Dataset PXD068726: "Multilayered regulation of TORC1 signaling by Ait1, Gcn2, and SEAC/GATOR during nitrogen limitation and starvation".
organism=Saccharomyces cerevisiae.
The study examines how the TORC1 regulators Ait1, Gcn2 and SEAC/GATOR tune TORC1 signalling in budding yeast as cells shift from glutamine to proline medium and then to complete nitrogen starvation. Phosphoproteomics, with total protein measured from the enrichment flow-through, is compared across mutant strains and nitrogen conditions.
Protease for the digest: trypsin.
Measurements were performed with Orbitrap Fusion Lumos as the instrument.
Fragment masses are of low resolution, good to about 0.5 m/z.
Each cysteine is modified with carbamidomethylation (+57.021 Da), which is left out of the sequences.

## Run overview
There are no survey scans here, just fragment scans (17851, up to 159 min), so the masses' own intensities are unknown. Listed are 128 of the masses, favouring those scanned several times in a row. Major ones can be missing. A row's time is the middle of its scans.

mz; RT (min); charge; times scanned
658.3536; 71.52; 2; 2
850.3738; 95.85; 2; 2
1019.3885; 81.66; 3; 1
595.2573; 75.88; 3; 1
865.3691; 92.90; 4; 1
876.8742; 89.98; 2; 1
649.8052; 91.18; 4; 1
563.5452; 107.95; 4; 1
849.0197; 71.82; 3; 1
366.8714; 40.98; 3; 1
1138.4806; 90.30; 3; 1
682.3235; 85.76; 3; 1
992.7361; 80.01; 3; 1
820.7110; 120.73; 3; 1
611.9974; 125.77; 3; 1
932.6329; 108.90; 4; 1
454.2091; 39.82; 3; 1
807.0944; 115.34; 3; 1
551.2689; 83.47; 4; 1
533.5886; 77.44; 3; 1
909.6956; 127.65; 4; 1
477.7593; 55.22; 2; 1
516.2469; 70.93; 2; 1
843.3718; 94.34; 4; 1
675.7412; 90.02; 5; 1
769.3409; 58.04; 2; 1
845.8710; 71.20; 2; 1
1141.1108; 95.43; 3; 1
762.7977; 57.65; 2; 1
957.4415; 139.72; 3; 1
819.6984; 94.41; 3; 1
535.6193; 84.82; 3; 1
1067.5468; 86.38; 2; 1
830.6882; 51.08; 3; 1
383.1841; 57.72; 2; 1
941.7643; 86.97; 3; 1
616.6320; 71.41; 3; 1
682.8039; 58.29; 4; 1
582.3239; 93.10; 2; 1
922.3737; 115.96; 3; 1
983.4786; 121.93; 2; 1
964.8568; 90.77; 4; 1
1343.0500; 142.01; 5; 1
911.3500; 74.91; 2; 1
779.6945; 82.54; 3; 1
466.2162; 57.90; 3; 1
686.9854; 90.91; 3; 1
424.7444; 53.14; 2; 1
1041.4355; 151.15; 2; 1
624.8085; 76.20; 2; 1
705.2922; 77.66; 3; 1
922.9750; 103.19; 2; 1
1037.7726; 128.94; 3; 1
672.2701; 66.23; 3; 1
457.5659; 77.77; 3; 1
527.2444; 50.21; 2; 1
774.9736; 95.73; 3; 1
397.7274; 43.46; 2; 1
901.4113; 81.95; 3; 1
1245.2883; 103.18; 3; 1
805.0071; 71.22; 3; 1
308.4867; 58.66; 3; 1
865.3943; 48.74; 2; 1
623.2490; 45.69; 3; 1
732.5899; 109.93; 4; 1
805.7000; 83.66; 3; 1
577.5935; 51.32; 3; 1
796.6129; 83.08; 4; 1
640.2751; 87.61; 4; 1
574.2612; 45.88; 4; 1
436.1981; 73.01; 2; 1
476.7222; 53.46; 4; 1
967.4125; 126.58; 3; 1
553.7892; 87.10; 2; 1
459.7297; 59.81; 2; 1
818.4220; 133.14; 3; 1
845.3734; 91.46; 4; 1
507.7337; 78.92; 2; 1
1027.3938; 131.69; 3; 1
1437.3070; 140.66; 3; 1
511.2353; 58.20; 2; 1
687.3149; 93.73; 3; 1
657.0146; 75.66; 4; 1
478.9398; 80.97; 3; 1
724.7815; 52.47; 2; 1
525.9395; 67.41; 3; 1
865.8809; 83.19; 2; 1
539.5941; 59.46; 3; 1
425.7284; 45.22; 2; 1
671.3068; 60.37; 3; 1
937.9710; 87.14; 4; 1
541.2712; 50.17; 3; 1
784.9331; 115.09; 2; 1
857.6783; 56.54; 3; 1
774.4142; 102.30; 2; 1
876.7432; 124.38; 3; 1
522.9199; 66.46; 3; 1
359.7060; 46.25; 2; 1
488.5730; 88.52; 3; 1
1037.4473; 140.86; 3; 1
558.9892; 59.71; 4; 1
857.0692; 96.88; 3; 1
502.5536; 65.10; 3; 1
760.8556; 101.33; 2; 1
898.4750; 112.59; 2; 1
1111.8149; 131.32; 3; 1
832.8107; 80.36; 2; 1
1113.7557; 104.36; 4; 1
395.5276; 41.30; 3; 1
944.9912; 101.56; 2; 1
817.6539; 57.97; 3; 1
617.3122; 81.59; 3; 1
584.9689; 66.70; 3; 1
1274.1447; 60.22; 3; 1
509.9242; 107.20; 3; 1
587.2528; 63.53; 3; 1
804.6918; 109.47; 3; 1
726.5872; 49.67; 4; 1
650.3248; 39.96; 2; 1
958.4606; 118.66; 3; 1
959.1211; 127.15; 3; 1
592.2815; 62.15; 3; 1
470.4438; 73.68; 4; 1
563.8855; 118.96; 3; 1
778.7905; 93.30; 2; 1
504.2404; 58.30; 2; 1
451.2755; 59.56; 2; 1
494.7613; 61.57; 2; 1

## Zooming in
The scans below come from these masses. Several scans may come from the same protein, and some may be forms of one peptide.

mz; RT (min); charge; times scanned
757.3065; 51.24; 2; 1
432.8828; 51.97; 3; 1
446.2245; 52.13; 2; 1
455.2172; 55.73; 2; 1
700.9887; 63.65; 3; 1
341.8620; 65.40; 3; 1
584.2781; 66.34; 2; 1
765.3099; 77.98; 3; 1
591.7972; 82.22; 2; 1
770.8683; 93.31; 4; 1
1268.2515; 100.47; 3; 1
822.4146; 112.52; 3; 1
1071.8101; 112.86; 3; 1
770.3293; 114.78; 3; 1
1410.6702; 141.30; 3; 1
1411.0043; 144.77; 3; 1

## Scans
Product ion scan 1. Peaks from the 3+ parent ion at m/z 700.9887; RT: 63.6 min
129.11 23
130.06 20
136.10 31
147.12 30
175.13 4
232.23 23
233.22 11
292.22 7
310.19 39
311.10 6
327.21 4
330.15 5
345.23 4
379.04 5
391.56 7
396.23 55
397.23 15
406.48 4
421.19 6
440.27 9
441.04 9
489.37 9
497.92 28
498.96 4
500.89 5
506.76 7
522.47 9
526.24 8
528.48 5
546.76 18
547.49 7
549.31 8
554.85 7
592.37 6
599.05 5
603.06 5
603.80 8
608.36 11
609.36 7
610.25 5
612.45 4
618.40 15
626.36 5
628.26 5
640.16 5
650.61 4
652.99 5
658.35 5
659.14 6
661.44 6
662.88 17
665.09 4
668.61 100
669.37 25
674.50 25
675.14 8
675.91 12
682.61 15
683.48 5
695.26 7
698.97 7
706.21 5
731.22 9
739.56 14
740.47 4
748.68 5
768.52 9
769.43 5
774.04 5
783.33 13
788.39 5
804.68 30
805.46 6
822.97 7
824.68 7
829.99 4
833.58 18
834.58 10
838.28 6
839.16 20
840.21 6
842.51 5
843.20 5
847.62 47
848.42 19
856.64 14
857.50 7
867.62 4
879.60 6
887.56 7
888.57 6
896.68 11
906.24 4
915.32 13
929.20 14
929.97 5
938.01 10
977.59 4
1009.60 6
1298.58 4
Candidates, best first: {"RLGS[Phospho]PDRDDIQQNSEYK": 0.99}
Peak annotations: 668.61 -> precursor-H3PO4+++; 396.23 -> b4-H3PO4; 847.62 -> b15-H3PO4++; 310.19 -> y2; 136.10 -> Imm-Y; 147.12 -> y1; 804.68 -> y13++; 497.92 -> b9-H3PO4++; 129.11 -> a1 or y1-H2O; 839.16 -> y14-H3PO4++; 546.76 -> b9++; 618.40 -> b11-H3PO4++; 682.61 -> b12-H3PO4++; 397.23 -> b4-H3PO4 M+1; 929.20 -> b16-H3PO4++; 739.56 -> b13-H3PO4++; 783.33 -> b14-H3PO4++; 608.36 -> b6-H3PO4; 896.68 -> b15++; 522.47 -> b14-H3PO4+++; 731.22 -> b12++; 440.27 -> b8-H3PO4++; 768.52 -> y6; 489.37 -> b8++; 526.24 -> y4; 421.19 -> y3-H2O; 1009.60 -> y8; 769.43 -> y6 M+1; 788.39 -> b13++; 706.21 -> b6; 640.16 -> y5; 327.21 -> b3; 867.62 -> y15-H3PO4++

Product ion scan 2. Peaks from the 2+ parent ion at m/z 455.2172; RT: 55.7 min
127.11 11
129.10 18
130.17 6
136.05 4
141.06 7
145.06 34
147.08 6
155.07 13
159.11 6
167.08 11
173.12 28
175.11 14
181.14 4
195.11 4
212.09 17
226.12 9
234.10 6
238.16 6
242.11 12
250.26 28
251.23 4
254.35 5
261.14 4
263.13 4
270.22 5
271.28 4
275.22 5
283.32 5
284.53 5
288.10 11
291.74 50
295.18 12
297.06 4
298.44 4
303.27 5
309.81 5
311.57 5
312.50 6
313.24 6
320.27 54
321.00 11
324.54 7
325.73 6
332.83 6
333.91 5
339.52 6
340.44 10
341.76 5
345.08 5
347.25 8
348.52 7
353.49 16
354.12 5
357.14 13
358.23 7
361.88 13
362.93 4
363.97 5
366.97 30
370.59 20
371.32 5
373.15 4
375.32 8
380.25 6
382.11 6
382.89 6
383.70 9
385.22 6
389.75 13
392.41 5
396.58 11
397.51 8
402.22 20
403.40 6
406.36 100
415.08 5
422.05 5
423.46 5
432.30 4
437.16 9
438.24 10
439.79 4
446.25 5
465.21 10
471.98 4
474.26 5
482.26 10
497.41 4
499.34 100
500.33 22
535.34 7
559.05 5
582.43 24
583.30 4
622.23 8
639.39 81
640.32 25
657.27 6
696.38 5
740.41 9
Candidates, best first: {"ATGT[Phospho]PNLR": 0.98}
Peak annotations: 499.34 -> y4; 406.36 -> precursor-H3PO4++; 639.39 -> y6-H3PO4; 320.27 -> y6-H3PO4++; 291.74 -> y5-H3PO4++; 145.06 -> a2; 250.26 -> y4++; 173.12 -> b2; 640.32 -> y6-H3PO4 M+1; 582.43 -> y5-H3PO4; 500.33 -> y4 M+1; 402.22 -> y3; 212.09 -> b3-H2O; 175.11 -> y1; 155.07 -> b2-H2O; 288.10 -> y2; 482.26 -> y4-NH3; 740.41 -> y7-H3PO4; 622.23 -> b6; 313.24 -> b4-H3PO4; 403.40 -> y3 M+1; 583.30 -> y5-H3PO4 M+1

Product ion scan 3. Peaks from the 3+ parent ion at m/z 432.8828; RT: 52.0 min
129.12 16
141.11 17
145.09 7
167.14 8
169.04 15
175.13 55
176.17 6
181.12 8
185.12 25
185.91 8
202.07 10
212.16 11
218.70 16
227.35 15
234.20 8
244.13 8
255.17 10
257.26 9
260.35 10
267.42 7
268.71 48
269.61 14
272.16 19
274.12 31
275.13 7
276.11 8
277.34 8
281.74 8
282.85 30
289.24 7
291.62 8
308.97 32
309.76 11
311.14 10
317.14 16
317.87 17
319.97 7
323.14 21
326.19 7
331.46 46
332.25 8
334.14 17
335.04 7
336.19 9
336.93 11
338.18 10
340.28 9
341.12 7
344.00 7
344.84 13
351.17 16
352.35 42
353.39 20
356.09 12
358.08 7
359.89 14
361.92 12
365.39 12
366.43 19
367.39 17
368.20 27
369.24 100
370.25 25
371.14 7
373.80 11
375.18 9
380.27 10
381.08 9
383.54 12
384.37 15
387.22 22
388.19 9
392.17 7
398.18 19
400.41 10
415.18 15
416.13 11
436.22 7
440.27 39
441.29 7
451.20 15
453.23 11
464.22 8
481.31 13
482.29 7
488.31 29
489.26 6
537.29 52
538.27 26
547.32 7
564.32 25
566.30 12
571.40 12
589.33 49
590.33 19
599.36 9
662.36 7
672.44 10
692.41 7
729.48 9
Candidates, best first: {"KRT[Phospho]LT[Phospho]PAPPR": 0.99}
Peak annotations: 369.24 -> y3; 175.13 -> y1; 537.29 -> y5; 440.27 -> y4; 368.20 -> b3-H3PO4; 370.25 -> y3 M+1; 272.16 -> y2; 359.89 -> y6++; 481.31 -> b4-H3PO4; 255.17 -> y2-NH3; 400.41 -> precursor-H3PO4+++; 441.29 -> y4 M+1; 662.36 -> b5-H3PO4

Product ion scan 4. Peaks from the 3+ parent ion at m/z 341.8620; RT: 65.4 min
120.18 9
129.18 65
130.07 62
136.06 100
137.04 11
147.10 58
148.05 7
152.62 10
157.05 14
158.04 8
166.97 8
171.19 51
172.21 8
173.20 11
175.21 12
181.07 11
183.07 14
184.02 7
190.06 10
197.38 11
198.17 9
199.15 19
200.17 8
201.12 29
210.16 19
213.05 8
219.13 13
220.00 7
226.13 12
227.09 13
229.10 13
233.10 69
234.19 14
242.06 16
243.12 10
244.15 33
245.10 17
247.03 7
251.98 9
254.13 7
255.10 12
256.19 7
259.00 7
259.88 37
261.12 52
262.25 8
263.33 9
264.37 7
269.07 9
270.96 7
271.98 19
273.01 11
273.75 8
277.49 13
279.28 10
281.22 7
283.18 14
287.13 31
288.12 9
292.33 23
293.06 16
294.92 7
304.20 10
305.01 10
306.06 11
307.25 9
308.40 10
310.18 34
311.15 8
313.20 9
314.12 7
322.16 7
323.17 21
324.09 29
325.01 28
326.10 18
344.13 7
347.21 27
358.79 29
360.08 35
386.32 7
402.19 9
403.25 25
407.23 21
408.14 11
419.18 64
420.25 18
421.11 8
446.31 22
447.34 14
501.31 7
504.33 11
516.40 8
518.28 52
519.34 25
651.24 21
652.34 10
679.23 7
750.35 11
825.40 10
Candidates, best first: no peptide assigned

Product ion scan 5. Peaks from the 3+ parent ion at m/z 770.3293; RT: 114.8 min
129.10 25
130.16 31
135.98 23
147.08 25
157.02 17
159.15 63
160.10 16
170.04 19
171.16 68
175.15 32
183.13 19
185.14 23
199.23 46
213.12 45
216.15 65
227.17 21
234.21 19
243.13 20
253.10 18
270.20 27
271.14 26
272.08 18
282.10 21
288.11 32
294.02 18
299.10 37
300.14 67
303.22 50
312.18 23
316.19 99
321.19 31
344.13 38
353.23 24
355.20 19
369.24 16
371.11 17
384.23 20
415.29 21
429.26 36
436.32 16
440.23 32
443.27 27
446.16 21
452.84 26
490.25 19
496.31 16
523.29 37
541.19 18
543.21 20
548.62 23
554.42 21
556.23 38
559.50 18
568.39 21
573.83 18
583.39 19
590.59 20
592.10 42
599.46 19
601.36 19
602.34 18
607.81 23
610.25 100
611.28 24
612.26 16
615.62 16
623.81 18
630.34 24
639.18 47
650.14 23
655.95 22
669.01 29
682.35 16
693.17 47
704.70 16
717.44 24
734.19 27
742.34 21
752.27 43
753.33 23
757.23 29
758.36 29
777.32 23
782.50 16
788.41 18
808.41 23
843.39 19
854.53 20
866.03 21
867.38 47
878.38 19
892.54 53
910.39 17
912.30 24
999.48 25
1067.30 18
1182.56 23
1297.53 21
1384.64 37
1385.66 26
Candidates, best first: {"WELPDSVSDDS[Phospho]MDLAQHQR": 0.95}
Peak annotations: 316.19 -> b2; 159.15 -> Imm-W; 892.54 -> y15++; 303.22 -> y2; 639.18 -> y5; 867.38 -> y7; 752.27 -> y6; 429.26 -> b3; 175.15 -> y1; 288.11 -> a2; 440.23 -> y3; 753.33 -> y6 M+1; 1182.56 -> y10-H3PO4; 568.39 -> y4; 1297.53 -> y11-H3PO4; 583.39 -> y9++; 843.39 -> y15-H3PO4++

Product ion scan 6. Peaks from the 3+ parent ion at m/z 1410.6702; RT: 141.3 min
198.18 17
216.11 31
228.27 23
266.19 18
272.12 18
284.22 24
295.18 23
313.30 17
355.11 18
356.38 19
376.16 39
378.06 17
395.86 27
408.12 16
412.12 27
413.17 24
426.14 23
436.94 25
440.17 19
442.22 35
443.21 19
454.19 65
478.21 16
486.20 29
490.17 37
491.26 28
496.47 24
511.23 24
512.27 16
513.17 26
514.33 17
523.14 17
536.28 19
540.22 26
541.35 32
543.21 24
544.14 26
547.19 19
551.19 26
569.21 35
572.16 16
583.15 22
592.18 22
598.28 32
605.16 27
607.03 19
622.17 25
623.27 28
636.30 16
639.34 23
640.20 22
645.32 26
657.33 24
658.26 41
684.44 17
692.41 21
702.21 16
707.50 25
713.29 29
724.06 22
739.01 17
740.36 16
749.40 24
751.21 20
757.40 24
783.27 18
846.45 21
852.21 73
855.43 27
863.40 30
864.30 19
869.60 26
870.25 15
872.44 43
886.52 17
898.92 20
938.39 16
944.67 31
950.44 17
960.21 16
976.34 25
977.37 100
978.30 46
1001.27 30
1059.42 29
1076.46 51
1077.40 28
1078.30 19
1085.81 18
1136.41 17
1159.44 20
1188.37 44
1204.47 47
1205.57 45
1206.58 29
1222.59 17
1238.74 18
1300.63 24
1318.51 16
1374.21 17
Candidates, best first: {"DVSQNTNLLPVSPQEVDIFDSQNGSNNIQVNNGSDNSNR": 0.90}
Peak annotations: 977.37 -> y9; 1076.46 -> y10; 1204.47 -> y11; 978.30 -> y9 M+1; 1205.57 -> y11 M+1; 872.44 -> b8; 376.16 -> y3; 490.17 -> y4; 863.40 -> y8; 1059.42 -> y10-NH3; 1077.40 -> y10 M+1; 412.12 -> b4-H2O; 605.16 -> y5; 645.32 -> b6; 544.14 -> b5; 749.40 -> y7; 692.41 -> y6; 864.30 -> y8 M+1; 272.12 -> y2-NH3

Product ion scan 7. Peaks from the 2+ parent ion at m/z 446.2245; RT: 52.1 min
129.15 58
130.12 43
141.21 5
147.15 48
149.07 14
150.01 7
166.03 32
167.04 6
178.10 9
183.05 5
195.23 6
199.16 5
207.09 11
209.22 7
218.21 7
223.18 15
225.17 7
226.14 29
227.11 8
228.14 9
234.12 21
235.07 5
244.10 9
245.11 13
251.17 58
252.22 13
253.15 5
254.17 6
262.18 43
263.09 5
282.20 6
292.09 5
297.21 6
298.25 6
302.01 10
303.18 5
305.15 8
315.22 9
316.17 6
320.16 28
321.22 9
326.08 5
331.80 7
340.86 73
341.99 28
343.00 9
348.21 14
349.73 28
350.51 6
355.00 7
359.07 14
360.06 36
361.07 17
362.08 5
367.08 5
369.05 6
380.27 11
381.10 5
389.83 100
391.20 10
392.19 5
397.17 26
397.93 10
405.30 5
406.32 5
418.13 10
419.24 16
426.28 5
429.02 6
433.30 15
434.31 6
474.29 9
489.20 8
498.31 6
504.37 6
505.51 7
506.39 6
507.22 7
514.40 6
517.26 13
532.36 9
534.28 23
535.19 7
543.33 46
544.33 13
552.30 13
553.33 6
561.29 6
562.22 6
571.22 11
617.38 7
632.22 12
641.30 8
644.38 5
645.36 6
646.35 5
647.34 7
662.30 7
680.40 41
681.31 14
Candidates, best first: {"IHS[Phospho]LVDK": 0.99}
Peak annotations: 389.83 -> y6++; 340.86 -> y6-H3PO4++; 251.17 -> b2; 129.15 -> y1-H2O; 147.15 -> y1; 543.33 -> y5-H3PO4; 262.18 -> y2; 680.40 -> y6-H3PO4; 320.16 -> b3-H3PO4; 223.18 -> a2; 433.30 -> b4-H3PO4; 681.31 -> y6-H3PO4 M+1; 245.11 -> y2-NH3; 544.33 -> y5-H3PO4 M+1; 418.13 -> b3; 532.36 -> b5-H3PO4; 474.29 -> y4; 641.30 -> y5; 647.34 -> b6-H3PO4; 434.31 -> b4-H3PO4 M+1

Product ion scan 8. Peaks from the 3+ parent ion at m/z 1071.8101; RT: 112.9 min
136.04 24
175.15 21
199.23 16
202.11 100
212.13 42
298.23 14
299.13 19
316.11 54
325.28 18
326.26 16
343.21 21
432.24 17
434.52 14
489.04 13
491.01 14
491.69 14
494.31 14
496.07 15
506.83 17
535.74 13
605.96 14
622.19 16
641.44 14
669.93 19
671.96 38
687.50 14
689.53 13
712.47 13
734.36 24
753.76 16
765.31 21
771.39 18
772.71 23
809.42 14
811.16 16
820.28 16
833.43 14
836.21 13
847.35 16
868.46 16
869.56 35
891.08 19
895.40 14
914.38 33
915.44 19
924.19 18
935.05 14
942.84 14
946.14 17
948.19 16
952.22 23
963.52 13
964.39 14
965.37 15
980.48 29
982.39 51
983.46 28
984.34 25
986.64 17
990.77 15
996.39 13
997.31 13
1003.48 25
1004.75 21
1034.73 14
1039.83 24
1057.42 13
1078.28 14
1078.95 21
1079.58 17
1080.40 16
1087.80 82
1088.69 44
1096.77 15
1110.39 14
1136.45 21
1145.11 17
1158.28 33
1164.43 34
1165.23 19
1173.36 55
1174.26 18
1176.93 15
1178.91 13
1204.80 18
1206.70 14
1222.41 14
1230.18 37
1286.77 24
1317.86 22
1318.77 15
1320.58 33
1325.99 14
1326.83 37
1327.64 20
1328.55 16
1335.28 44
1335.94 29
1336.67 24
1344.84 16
Candidates, best first: {"NSNMPNIGNPSSINMSDFGRPPNNS[Phospho]SQTR": 0.60, "NSNMPNIGNPSSINMSDFGRPPNNSS[Phospho]QTR": 0.30, "NSNMPNIGNPSSINMSDFGRPPNNSSQT[Phospho]R": 0.10}
The fragments leave the site open.
Peak annotations, taking the likeliest candidate: 202.11 -> b2; 1087.80 -> y20-H3PO4++ or y19++; 1173.36 -> y22-H3PO4++; 316.11 -> b3; 982.39 -> y9-H3PO4; 671.96 -> y12-H3PO4++; 1326.83 -> b13 or y24-H2O++; 1164.43 -> b22++; 1335.94 -> y24++; 952.22 -> y17-H3PO4++ or b18-H2O++; 175.15 -> y1; 299.13 -> b3-NH3; 771.39 -> b7; 298.23 -> b3-H2O; 1222.41 -> y22++

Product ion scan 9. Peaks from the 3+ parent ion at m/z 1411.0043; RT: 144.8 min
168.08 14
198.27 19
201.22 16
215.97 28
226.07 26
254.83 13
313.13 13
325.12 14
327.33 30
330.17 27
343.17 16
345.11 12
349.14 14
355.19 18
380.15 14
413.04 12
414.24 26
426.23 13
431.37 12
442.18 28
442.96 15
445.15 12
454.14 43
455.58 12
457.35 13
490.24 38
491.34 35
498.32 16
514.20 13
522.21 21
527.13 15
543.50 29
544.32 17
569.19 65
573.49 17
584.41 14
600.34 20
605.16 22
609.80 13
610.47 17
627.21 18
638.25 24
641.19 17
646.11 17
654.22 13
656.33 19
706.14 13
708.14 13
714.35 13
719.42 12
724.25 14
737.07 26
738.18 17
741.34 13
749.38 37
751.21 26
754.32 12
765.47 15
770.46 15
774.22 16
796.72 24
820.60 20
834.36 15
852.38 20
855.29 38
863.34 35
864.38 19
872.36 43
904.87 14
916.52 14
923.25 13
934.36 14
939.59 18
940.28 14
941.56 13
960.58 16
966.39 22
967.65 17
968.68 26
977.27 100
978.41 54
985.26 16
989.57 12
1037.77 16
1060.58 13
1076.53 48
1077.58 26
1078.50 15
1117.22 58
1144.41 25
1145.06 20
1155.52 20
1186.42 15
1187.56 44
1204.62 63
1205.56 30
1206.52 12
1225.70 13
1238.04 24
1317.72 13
Candidates, best first: {"DVSQNTNLLPVSPQEVDIFDSQNGSNNIQVNNGSDNSNR as its M+1 isotope": 0.85}
Peak annotations: 977.27 -> y9; 1204.62 -> y11; 978.41 -> y9 M+1; 1076.53 -> y10; 872.36 -> b8; 855.29 -> b8-NH3; 490.24 -> y4; 749.38 -> y7; 863.34 -> y8; 1205.56 -> y11 M+1; 1077.58 -> y10 M+1; 605.16 -> y5; 864.38 -> y8 M+1; 627.21 -> b6-H2O; 741.34 -> b7-H2O; 1317.72 -> y12

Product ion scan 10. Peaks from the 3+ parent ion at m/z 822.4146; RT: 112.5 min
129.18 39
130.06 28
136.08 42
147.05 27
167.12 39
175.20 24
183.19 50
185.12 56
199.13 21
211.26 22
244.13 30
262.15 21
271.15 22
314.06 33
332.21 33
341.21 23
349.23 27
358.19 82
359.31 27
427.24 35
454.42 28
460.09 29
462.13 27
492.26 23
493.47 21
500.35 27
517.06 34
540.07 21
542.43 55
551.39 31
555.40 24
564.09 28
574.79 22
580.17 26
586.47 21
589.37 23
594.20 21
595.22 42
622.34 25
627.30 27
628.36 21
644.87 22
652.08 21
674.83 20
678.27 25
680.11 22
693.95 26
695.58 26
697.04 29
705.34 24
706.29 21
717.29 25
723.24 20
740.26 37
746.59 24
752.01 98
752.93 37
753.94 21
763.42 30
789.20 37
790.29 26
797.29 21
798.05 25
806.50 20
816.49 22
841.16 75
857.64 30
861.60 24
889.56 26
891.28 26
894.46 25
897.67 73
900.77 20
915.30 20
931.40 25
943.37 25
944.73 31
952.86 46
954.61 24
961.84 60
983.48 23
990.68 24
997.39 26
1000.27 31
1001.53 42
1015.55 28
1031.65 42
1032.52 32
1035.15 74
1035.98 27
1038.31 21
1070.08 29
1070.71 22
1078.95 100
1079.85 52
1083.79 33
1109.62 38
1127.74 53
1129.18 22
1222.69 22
Candidates, best first: no reliable match

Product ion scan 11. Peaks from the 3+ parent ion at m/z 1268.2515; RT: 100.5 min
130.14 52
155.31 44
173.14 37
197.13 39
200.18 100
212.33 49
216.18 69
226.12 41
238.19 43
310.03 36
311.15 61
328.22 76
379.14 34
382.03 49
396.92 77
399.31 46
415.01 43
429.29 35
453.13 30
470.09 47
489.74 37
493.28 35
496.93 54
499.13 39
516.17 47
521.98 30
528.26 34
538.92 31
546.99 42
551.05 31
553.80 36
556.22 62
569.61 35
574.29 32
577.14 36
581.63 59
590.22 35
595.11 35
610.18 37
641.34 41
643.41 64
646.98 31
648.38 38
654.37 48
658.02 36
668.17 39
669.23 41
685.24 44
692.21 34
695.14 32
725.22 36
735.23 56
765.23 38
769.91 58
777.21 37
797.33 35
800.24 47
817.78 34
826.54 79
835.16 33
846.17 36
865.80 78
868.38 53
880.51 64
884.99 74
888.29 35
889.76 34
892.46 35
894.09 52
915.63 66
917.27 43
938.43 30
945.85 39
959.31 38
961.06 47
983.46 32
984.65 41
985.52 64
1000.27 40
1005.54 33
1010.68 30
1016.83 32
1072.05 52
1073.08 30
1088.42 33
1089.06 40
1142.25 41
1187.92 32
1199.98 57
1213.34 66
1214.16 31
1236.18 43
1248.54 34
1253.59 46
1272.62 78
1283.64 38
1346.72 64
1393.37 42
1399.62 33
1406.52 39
Candidates, best first: {"AQAQAQAQAQSQAQTSIEALT[Phospho]PTEATNQSDTNEYK": 0.55, "AQAQAQAQAQSQAQTSIEALTPT[Phospho]EATNQSDTNEYK": 0.15, "AQAQAQAQAQS[Phospho]QAQTSIEALTPTEATNQSDTNEYK": 0.05}
The fragments leave the site open.
Peak annotations, taking the likeliest candidate: 200.18 -> b2; 868.38 -> b9; 654.37 -> y5; 399.31 -> b4; 984.65 -> y8; 310.03 -> y2; 797.33 -> b8; 1399.62 -> y12; 453.13 -> b5-NH3

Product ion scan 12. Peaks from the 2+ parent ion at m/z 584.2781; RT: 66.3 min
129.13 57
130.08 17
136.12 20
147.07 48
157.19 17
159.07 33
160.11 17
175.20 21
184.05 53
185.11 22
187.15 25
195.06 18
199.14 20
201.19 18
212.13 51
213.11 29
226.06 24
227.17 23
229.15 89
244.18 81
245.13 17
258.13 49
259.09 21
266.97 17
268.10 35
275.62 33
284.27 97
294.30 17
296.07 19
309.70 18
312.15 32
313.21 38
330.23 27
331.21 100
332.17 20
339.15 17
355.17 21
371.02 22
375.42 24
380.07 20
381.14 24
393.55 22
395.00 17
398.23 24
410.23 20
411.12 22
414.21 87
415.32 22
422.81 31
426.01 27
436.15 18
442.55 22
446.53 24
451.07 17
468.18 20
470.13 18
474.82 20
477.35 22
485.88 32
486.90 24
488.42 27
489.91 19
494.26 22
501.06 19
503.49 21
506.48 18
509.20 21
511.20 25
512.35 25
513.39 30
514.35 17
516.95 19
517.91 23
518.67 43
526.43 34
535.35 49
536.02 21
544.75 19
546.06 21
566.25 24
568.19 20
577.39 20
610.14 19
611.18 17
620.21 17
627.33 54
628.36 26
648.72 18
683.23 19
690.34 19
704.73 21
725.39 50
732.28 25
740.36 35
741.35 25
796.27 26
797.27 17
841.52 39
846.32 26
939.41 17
Candidates, best first: {"NNTLNVTPS[Phospho]K": 0.50, "NNTLNVT[Phospho]PSK": 0.45}
The fragments leave the site open.
Peak annotations, taking the likeliest candidate: 229.15 -> b2; 414.21 -> y4-H3PO4; 129.13 -> y1-H2O; 627.33 -> y6-H3PO4; 212.13 -> b2-NH3; 725.39 -> y6; 535.35 -> precursor-H3PO4++; 147.07 -> y1; 841.52 -> y8-H3PO4; 313.21 -> y3-H3PO4 or b3-NH3; 740.36 -> y7-H3PO4 or b7-NH3; 312.15 -> b3-H2O; 513.39 -> y5-H3PO4; 330.23 -> b3; 628.36 -> y6-H3PO4 M+1; 411.12 -> y3; 201.19 -> a2; 939.41 -> y8

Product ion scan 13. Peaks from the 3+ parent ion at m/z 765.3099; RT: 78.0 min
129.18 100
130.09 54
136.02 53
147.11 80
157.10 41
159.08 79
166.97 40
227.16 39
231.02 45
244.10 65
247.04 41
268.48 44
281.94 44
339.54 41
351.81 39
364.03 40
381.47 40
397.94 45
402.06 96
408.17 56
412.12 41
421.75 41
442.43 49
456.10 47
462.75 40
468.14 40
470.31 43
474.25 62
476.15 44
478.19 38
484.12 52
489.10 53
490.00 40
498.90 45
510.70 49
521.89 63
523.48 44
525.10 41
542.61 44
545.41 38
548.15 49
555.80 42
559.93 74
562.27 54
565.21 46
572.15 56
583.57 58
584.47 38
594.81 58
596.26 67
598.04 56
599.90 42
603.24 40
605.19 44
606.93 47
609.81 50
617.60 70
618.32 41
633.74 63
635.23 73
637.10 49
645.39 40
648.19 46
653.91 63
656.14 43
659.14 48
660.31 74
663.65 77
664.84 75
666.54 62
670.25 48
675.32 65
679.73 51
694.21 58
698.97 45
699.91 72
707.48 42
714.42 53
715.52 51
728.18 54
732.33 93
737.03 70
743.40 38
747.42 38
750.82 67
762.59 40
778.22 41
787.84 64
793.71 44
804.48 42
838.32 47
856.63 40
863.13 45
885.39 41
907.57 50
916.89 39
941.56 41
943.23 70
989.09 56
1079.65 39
Candidates, best first: {"MDT[Phospho]QM[Oxidation]TLSGDEGEAEEGGGRK": 0.65, "M[Oxidation]DTQMTLS[Phospho]GDEGEAEEGGGRK": 0.20, "M[Oxidation]DTQMT[Phospho]LSGDEGEAEEGGGRK": 0.05}
The fragments leave the site open.
Peak annotations, taking the likeliest candidate: 732.33 -> y7; 147.11 -> y1; 559.93 -> y11++; 617.60 -> y12++; 474.25 -> y5; 247.04 -> b2; 603.24 -> y6

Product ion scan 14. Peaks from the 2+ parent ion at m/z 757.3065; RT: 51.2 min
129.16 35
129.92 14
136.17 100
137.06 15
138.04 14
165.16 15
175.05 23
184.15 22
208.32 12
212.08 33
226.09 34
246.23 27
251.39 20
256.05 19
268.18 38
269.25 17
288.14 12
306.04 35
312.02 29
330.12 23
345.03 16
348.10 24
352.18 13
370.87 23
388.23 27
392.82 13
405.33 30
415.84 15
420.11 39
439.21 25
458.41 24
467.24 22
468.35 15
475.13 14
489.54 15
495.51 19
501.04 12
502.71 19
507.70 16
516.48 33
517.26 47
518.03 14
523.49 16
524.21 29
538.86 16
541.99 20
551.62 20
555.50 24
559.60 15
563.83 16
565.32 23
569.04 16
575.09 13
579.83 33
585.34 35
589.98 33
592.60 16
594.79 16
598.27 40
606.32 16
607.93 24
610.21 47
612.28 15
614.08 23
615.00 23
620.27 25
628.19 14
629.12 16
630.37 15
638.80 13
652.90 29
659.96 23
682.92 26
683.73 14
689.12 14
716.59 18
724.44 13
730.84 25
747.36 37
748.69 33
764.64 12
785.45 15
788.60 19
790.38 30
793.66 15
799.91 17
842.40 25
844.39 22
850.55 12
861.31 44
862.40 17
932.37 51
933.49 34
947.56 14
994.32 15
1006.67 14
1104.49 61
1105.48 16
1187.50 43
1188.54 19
Candidates, best first: {"NNT[Phospho]GDANTEEAAAR": 0.99}
Peak annotations: 1104.49 -> y11; 932.37 -> y9; 517.26 -> y5; 861.31 -> y8; 1187.50 -> y12-H3PO4; 747.36 -> y7; 933.49 -> y9 M+1; 212.08 -> b2-NH3; 524.21 -> y10++; 312.02 -> b3-H3PO4; 246.23 -> y2; 388.23 -> y4; 175.05 -> y1; 844.39 -> y8-NH3; 1188.54 -> y12-H3PO4 M+1; 862.40 -> y8 M+1; 1105.48 -> y11 M+1

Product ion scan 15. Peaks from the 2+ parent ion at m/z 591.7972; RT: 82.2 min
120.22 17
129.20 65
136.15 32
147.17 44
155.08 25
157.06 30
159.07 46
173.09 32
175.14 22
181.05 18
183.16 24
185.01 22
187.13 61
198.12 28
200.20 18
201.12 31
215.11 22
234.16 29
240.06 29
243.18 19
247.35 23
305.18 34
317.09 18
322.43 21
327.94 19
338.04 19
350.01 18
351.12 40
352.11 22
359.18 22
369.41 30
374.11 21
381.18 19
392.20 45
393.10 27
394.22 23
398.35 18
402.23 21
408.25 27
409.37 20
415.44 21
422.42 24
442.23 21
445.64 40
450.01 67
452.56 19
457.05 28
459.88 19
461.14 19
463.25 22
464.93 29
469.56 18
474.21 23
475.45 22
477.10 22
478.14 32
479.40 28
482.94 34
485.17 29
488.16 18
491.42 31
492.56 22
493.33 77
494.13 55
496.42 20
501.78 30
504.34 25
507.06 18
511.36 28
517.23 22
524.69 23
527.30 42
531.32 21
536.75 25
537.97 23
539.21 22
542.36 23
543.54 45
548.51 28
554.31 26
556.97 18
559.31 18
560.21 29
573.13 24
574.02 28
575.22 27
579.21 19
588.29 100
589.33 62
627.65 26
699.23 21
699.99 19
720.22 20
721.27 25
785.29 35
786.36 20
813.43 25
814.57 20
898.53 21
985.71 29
Candidates, best first: {"VSLS[Phospho]QPVSASK": 0.98}
Peak annotations: 588.29 -> y6; 493.33 -> y10-H3PO4++; 450.01 -> y9-H3PO4++; 129.20 -> y1-H2O; 187.13 -> b2; 159.07 -> a2; 392.20 -> y4; 147.17 -> y1; 305.18 -> y3; 491.42 -> y5; 234.16 -> y2; 898.53 -> y9-H3PO4; 442.23 -> y8++

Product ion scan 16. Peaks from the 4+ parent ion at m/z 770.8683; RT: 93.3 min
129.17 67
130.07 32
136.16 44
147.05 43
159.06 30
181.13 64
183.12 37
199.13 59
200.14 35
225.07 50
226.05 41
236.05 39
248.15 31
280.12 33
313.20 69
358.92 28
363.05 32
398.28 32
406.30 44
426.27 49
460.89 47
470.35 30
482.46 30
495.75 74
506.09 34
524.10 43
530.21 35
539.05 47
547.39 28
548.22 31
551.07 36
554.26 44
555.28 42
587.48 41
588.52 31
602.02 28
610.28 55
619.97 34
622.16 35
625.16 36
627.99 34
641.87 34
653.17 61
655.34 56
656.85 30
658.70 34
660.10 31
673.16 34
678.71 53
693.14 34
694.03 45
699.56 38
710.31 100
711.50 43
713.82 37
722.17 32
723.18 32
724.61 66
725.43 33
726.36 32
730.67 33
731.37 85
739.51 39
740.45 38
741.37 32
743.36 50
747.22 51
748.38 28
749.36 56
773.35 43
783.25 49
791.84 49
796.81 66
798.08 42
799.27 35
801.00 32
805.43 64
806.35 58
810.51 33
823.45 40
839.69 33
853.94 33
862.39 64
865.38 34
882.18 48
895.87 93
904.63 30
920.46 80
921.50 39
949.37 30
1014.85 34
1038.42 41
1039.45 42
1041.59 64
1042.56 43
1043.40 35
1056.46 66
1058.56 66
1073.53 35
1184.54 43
Candidates, best first: {"HSQEQNSSSAKPSQIPTVSS[Phospho]PLGFEETK": 0.75, "HSQEQNSSSAKPSQIPTVS[Phospho]SPLGFEETK": 0.20}
The fragments leave the site open.
Peak annotations, taking the likeliest candidate: 710.31 -> y6; 920.46 -> y8; 1056.46 -> b10; 805.43 -> b15++; 653.17 -> y5; 610.28 -> b5; 225.07 -> b2; 147.05 -> y1; 711.50 -> y6 M+1; 1184.54 -> b11; 823.45 -> y7; 921.50 -> y8 M+1; 506.09 -> y4; 853.94 -> b16++; 248.15 -> y2; 904.63 -> b17++; 949.37 -> y17++ or y27-H3PO4+++

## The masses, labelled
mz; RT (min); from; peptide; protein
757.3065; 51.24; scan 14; NNT[Phospho]GDANTEEAAAR; OM45
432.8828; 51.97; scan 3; KRT[Phospho]LT[Phospho]PAPPR; NHA1
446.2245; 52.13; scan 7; IHS[Phospho]LVDK; NHA1
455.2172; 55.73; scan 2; ATGT[Phospho]PNLR; SVL3
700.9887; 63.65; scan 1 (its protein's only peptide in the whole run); RLGS[Phospho]PDRDDIQQNSEYK; ELP4 (rests on one peptide)
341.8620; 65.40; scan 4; unassigned; -
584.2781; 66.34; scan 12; NNTLNVTPS[Phospho]K (site uncertain); SIR4
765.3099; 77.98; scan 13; MDT[Phospho]QM[Oxidation]TLSGDEGEAEEGGGRK (site uncertain); NHA1
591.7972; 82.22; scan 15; VSLS[Phospho]QPVSASK; SIR4
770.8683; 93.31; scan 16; HSQEQNSSSAKPSQIPTVSS[Phospho]PLGFEETK (site uncertain); SIR4
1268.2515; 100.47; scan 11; AQAQAQAQAQSQAQTSIEALT[Phospho]PTEATNQSDTNEYK (uncertain); SVL3, if the peptide is right
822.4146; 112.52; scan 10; unassigned; -
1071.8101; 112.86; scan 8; NSNMPNIGNPSSINMSDFGRPPNNS[Phospho]SQTR (site uncertain); SVL3
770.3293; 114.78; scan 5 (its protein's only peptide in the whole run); WELPDSVSDDS[Phospho]MDLAQHQR; PTC1 (rests on one peptide)
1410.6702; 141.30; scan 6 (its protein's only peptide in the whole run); DVSQNTNLLPVSPQEVDIFDSQNGSNNIQVNNGSDNSNR; DCP1 (rests on one peptide)
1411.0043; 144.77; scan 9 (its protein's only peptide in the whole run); DVSQNTNLLPVSPQEVDIFDSQNGSNNIQVNNGSDNSNR as its M+1 isotope; DCP1 (rests on one peptide)

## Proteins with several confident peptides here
- Scans 2 and 8: 2 peptides of Styryl dye vacuolar localization protein 3 (SVL3, Q03088). These scans cover residues 449-456 and 631-659 of its 825 residues. Scan 11 may belong here too.
- Scans 3, 7 and 13: 3 peptides of Na(+)/H(+) antiporter (NHA1, Q99271). These scans cover residues 485-505, 772-778 and 872-881 of its 985 residues.
- Scans 12, 15 and 16: 3 peptides of Regulatory protein SIR4 (SIR4, P11978). These scans cover residues 508-517, 689-699 and 913-940 of its 1358 residues.